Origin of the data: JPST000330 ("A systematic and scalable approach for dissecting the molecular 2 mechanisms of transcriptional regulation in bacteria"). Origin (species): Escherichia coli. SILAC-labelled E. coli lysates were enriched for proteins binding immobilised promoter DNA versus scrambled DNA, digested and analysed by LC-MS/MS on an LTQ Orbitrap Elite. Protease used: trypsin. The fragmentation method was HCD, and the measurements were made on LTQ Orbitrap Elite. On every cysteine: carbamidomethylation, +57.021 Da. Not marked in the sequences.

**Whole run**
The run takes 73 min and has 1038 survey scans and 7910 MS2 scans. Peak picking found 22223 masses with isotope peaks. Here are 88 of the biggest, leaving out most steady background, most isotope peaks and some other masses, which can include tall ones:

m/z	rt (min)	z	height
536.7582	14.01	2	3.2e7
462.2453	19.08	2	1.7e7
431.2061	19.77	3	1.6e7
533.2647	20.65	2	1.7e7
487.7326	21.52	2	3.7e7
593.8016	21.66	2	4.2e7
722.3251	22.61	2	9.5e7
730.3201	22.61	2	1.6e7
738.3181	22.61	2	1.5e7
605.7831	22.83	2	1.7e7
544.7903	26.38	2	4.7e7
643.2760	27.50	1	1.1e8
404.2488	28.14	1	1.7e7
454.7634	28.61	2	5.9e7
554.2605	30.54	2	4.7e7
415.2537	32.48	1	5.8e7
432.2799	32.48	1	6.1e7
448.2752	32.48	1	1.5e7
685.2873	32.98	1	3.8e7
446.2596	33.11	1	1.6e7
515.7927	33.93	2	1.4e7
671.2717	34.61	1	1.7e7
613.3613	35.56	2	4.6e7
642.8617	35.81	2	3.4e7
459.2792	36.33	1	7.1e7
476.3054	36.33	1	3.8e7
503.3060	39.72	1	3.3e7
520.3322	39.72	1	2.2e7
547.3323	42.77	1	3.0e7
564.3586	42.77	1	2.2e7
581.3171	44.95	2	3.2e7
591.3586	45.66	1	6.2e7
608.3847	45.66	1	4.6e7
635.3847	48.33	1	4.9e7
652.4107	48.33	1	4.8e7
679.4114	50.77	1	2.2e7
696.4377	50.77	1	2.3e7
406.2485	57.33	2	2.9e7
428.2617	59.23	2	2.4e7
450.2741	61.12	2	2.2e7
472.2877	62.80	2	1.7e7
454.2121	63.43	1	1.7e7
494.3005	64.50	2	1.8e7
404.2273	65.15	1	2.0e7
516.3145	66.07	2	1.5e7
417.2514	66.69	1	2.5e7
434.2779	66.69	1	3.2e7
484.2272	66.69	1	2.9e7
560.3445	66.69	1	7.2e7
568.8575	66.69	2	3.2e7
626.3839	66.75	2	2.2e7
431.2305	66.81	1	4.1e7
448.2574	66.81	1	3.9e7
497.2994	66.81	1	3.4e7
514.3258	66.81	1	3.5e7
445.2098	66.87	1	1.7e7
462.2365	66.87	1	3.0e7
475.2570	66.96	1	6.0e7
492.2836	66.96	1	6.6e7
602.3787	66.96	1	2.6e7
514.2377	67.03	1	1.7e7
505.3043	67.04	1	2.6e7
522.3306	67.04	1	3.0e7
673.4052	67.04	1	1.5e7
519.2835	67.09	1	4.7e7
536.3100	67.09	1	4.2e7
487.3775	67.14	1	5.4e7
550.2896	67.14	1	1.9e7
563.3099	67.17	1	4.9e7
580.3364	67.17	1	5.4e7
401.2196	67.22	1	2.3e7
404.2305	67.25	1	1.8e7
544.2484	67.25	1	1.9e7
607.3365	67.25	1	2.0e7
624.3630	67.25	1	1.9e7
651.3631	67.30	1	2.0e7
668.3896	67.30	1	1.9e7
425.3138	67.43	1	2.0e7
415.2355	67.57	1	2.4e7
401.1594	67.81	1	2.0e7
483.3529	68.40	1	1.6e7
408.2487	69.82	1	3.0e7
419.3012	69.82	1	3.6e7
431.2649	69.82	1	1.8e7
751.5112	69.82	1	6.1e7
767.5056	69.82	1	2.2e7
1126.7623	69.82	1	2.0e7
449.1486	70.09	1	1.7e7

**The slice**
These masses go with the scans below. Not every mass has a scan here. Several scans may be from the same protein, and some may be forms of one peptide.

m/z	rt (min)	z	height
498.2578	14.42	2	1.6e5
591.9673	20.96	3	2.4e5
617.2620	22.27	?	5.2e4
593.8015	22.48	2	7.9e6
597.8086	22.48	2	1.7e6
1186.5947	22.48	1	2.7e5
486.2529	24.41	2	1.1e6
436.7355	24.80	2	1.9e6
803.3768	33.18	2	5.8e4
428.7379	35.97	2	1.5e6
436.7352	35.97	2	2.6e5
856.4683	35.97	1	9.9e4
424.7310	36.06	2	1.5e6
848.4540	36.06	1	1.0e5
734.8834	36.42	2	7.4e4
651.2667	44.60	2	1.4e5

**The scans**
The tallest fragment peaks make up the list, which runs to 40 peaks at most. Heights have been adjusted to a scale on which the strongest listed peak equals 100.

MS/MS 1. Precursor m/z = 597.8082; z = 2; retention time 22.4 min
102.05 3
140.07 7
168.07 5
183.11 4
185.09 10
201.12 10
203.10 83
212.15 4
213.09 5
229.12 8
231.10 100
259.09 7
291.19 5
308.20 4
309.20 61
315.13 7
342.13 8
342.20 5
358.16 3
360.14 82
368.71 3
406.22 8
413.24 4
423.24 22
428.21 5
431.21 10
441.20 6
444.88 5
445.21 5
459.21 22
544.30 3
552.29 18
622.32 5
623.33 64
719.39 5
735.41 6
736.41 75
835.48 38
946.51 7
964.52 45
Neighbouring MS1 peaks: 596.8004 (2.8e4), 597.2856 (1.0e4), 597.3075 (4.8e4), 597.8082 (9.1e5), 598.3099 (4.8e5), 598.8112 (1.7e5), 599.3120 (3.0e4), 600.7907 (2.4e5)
Labelled peaks:
- 102.05: E immonium
- 201.12: int EV-CO
- 203.10: a2
- 212.15: y2
- 213.09: b2-H2O
- 229.12: int EV
- 231.10: b2
- 259.09: int EE
- 291.19: y3-H2O
- 309.20: y3
- 315.13: int AEN
- 342.13: b3-H2O
- 342.20: int EVI
- 358.16: int EEV
- 360.14: b3
- 368.71: y7++
- 406.22: y4-NH3
- 413.24: int EVIA
- 423.24: y4
- 428.21: int IAEN
- 431.21: a4
- 441.20: b4-H2O
- 459.21: b4
- 552.29: y5
- 623.33: y6
- 719.39: y7-NH3
- 736.41: y7
- 835.48: y8
- 946.51: y9-H2O
- 964.52: y9
Proposed peptides: {"TEEVIAENPGK(+8)": 0.99}

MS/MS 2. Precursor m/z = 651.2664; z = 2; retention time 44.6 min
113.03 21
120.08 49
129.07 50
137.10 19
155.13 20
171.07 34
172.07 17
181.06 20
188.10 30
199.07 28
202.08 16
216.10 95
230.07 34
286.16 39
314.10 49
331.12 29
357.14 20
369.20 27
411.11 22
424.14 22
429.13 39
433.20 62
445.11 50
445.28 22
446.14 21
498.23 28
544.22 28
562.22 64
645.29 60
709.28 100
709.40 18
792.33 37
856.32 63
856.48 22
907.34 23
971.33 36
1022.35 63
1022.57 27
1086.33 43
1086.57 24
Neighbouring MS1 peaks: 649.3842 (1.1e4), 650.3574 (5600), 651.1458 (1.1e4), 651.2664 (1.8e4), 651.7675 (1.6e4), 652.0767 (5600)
Labelled peaks:
- 120.08: F immonium
- 155.13: y1
- 188.10: a2
- 199.07: b2-NH3
- 216.10: b2
- 286.16: y2
- 314.10: b3-NH3
- 331.12: b3
- 369.20: y3-CH4SO
- 424.14: int FEM(ox)
- 429.13: b4-NH3
- 433.20: y3
- 446.14: b4
- 544.22: y4-H2O
- 562.22: y4
Proposed peptides: {"TNDDFFEM(ox)MK(+8)": 0.85, "TNDDFFEMM(ox)K(+8)": 0.15}
The fragments leave the site open.

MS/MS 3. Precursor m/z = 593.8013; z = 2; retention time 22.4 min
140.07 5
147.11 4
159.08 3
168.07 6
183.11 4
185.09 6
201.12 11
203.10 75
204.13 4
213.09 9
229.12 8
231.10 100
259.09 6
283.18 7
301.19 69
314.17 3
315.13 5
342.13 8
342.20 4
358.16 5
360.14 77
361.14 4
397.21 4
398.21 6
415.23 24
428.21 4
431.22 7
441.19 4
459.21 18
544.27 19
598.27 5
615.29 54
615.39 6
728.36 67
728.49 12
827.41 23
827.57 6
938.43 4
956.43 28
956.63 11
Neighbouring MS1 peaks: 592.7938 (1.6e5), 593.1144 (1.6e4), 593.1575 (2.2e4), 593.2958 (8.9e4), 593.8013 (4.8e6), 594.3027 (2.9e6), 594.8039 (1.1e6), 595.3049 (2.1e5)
Against scan 1, this peptide measures about 8.01 Da lighter. Shared peaks include scan 1's b2, b3 and b4. Shifted by that mass: scan 1's y2 to 204.13, y3 to 301.19, y4 to 415.23, y5 to 544.27.
Labelled peaks:
- 147.11: y1
- 201.12: int EV-CO
- 203.10: a2
- 204.13: y2
- 213.09: b2-H2O
- 229.12: int EV
- 231.10: b2
- 259.09: int EE
- 283.18: y3-H2O
- 301.19: y3
- 314.17: int IAE
- 315.13: int AEN
- 342.13: b3-H2O
- 342.20: int EVI
- 358.16: int EEV
- 360.14: b3
- 361.14: b3 iso1
- 397.21: y4-H2O
- 398.21: y4-NH3
- 415.23: y4
- 431.22: a4
- 459.21: b4
- 544.27: y5
Proposed peptides: {"TEEVIAENPGK": 0.99}

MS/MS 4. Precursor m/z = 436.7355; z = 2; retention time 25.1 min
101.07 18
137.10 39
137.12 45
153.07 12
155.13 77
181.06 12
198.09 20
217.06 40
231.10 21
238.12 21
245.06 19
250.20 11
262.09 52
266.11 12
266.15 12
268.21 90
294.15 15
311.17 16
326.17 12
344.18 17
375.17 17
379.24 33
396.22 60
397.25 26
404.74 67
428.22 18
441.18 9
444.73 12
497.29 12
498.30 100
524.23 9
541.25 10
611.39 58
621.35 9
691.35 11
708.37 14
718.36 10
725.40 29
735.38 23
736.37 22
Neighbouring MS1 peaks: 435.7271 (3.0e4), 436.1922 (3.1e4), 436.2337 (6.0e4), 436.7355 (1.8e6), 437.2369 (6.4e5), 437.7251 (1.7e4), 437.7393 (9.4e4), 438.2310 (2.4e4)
Labelled peaks:
- 137.12: y1-H2O
- 155.13: y1
- 198.09: b2-CH4SO
- 231.10: int TE
- 245.06: b2-NH3
- 250.20: y2-H2O
- 262.09: b2
- 268.21: y2
- 311.17: b3-CH4SO
- 326.17: int LTE-H2O
- 344.18: int LTE
- 375.17: b3
- 379.24: y3-H2O
- 397.25: y3
- 404.74: precursor-CH4SO++
- 428.22: precursor-NH3++
- 498.30: y4
- 611.39: y5
Proposed peptides: {"M(ox)NLTELK(+8)": 0.98}

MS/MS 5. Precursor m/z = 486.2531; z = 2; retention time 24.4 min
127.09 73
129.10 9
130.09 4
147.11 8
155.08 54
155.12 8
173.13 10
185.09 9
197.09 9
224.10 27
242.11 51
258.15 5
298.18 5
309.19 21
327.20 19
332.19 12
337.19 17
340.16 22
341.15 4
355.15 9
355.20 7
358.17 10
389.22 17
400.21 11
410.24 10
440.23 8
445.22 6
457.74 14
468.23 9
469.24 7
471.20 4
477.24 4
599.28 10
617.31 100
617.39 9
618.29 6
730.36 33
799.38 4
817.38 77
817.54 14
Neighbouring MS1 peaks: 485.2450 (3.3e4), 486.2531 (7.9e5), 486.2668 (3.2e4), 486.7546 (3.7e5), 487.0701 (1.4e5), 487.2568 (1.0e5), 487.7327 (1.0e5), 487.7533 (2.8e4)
Labelled peaks:
- 127.09: a2
- 129.10: y1-H2O
- 130.09: y1-NH3
- 147.11: y1
- 155.08: b2
- 185.09: int PS
- 224.10: b3-H2O
- 242.11: b3
- 258.15: y2-NH3
- 298.18: int PSI
- 327.20: a4
- 332.19: y3
- 337.19: b4-H2O
- 340.16: int PGGQ
- 355.20: b4
- 389.22: y4
- 400.21: y8-H2O++
- 457.74: y9++
- 468.23: b5-H2O
- 469.24: y5-NH3
- 617.31: y6
Proposed peptides: {"GPSIMPGGQK": 0.99}

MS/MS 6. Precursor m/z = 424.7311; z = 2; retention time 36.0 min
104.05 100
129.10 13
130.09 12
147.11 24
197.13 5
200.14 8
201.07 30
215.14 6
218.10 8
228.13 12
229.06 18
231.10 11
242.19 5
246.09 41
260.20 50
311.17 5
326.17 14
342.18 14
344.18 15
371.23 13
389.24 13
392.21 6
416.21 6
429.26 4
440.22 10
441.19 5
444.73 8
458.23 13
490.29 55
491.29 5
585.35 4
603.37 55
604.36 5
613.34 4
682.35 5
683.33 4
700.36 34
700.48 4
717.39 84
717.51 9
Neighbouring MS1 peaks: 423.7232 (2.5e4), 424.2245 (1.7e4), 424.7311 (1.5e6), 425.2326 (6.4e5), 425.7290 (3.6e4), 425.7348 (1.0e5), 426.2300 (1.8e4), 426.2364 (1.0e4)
Labelled peaks:
- 104.05: M immonium
- 129.10: y1-H2O
- 130.09: y1-NH3
- 147.11: y1
- 197.13: int LT-H2O
- 200.14: int NL-CO
- 215.14: int LT
- 218.10: a2
- 228.13: int NL
- 229.06: b2-NH3
- 231.10: int TE
- 242.19: y2-H2O
- 246.09: b2
- 260.20: y2
- 326.17: int LTE-H2O
- 344.18: int LTE
- 371.23: y3-H2O
- 389.24: y3
- 416.21: precursor-NH3++
- 458.23: int NLTE
- 490.29: y4
- 491.29: y4 iso1
- 603.37: y5
Proposed peptides: {"MNLTELK": 0.95}

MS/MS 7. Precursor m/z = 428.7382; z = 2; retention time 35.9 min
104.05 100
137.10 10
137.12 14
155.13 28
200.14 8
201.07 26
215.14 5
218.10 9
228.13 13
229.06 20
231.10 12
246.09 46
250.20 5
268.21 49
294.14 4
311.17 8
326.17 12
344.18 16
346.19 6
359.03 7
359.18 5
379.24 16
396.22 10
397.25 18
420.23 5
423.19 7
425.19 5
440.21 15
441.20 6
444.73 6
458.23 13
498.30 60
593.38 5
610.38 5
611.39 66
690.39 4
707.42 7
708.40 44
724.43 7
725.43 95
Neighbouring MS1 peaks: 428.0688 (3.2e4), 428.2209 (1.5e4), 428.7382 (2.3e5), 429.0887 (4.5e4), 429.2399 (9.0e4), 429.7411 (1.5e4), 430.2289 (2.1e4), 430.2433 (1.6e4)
Against scan 6, this peptide measures about 8.01 Da heavier. The peaks in common include scan 6's b2. Moved by the same mass: scan 6's y1 to 155.13, y2 to 268.21, y3 to 397.25, y4 to 498.30, y5 to 611.39.
Labelled peaks:
- 104.05: M immonium
- 137.12: y1-H2O
- 155.13: y1
- 200.14: int NL-CO
- 215.14: int LT
- 218.10: a2
- 228.13: int NL
- 229.06: b2-NH3
- 231.10: int TE
- 246.09: b2
- 250.20: y2-H2O
- 268.21: y2
- 326.17: int LTE-H2O
- 344.18: int LTE
- 359.18: b3
- 379.24: y3-H2O
- 397.25: y3
- 420.23: precursor-NH3++
- 458.23: int NLTE
- 498.30: y4
- 593.38: y5-H2O
- 611.39: y5
- 707.42: y6-H2O
- 708.40: y6-NH3
- 725.43: y6
Proposed peptides: {"MNLTELK(+8)": 0.98}

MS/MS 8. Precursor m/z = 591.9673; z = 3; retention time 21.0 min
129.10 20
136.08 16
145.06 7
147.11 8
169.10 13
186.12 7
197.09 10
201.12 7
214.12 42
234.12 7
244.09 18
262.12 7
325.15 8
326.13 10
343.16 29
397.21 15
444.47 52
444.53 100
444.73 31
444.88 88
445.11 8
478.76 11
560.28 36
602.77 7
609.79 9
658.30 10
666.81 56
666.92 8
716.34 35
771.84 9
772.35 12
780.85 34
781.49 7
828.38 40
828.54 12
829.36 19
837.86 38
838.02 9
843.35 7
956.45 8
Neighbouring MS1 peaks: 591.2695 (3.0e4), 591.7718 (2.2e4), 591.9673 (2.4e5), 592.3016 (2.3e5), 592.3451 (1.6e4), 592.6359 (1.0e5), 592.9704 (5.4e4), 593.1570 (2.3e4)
Labelled peaks:
- 129.10: y1-H2O
- 147.11: y1
- 186.12: a2
- 197.09: b2-NH3
- 214.12: b2
- 325.15: b3-H2O
- 326.13: b3-NH3
- 343.16: b3
- 478.76: y8++
Proposed peptides: {"VNEVNFDKPENARNK": 0.90}

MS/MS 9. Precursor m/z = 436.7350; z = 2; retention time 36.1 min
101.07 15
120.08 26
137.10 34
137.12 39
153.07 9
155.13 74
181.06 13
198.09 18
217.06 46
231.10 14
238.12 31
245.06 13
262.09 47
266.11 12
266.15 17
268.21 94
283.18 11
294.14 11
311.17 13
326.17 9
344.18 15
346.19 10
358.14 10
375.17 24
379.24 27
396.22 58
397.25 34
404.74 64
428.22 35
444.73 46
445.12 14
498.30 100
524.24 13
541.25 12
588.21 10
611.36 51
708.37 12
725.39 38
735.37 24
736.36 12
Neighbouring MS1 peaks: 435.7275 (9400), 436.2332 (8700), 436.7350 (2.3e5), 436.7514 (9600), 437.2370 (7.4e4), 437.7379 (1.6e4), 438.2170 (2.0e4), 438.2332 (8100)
Same precursor as scan 4, but 11 min later. Recurring here: that scan's b2, b3, y1, y2, y3 and y4.
Labelled peaks:
- 137.12: y1-H2O
- 155.13: y1
- 198.09: b2-CH4SO
- 231.10: int TE
- 245.06: b2-NH3
- 262.09: b2
- 268.21: y2
- 311.17: b3-CH4SO
- 326.17: int LTE-H2O
- 344.18: int LTE
- 358.14: b3-NH3
- 375.17: b3
- 379.24: y3-H2O
- 397.25: y3
- 404.74: precursor-CH4SO++
- 428.22: precursor-NH3++
- 498.30: y4
Proposed peptides: {"M(ox)NLTELK(+8)": 0.98}

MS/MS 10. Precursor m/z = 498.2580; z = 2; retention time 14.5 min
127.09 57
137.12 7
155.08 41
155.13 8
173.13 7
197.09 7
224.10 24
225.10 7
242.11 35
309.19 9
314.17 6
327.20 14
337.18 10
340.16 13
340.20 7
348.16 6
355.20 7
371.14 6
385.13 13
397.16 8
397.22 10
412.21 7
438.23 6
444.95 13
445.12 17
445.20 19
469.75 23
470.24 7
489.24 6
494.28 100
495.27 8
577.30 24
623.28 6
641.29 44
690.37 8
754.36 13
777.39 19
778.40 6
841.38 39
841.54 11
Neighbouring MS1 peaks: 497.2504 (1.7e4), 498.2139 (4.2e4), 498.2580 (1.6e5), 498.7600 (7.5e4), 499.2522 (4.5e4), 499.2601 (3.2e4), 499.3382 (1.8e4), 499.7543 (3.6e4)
Against scan 5, the neutral mass is about 24.01 Da heavier. Recurring here: that scan's b2, b3 and b4. Shifted by that mass, divided by the ion's charge: that scan's y9++ to 469.75.
Labelled peaks:
- 127.09: a2
- 137.12: y1-H2O
- 155.08: b2
- 155.13: y1
- 224.10: b3-H2O
- 242.11: b3
- 327.20: a4
- 337.18: b4-H2O
- 340.16: int PGGQ
- 340.20: y3
- 348.16: int SIM(ox)
- 355.20: b4
- 397.22: y4
- 412.21: y8-H2O++
- 445.20: int PSIM(ox)
- 469.75: y9++
- 489.24: precursor-H2O++
- 494.28: y5
- 641.29: y6
- 777.39: b9-CH4SO
- 778.40: b9-CH4SO iso1
- 841.38: b9
Proposed peptides: {"GPSIM(ox)PGGQK(+8)": 0.99}

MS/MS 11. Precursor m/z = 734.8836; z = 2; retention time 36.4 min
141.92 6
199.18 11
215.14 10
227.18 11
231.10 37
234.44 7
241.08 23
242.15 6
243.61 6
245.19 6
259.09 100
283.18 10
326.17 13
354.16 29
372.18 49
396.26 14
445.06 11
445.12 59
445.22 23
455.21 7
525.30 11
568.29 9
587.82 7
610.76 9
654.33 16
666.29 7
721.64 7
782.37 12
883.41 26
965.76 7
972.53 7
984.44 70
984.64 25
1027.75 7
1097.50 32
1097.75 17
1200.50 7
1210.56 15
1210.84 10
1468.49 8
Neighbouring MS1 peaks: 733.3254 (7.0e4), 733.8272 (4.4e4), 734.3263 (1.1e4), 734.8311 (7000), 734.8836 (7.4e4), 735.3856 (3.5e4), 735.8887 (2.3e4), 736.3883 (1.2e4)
Labelled peaks:
- 231.10: a2
- 241.08: b2-H2O
- 259.09: b2
- 283.18: y2
- 354.16: b3-H2O
- 372.18: b3
- 396.26: y3
- 525.30: y4
- 568.29: b5-H2O
- 654.33: y5
Proposed peptides: {"EELLTTQEELQK(+8)": 0.99}

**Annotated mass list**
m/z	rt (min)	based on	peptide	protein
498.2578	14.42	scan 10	GPSIM(ox)PGGQK(+8)	gnd
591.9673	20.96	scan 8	VNEVNFDKPENARNK	rho
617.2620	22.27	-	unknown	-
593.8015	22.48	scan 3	TEEVIAENPGK	gnd
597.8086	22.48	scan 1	TEEVIAENPGK(+8)	gnd
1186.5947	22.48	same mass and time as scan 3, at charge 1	TEEVIAENPGK	gnd
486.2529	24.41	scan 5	GPSIMPGGQK	gnd
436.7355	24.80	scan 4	M(ox)NLTELK(+8)	rho
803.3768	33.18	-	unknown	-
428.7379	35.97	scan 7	MNLTELK(+8)	rho
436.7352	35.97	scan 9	M(ox)NLTELK(+8)	rho
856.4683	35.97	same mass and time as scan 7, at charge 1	MNLTELK(+8)	rho
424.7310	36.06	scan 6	MNLTELK	rho
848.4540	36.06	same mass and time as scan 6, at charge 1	MNLTELK	rho
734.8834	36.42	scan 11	EELLTTQEELQK(+8)	rho
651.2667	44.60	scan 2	TNDDFFEM(ox)MK(+8) (site uncertain)	rho

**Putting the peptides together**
- Scans 1, 3, 5 and 10: 2 peptides of 6-phosphogluconate dehydrogenase, decarboxylating (gnd, P00350). These scans cover residues 39-49 and 137-146 of its 468 residues.
- Scans 2, 4, 6, 7, 8, 9 and 11: 4 peptides of Transcription termination factor Rho (rho, P0AG32). These scans cover residues 1-7, 116-130, 368-379 and 408-417 of its 419 residues.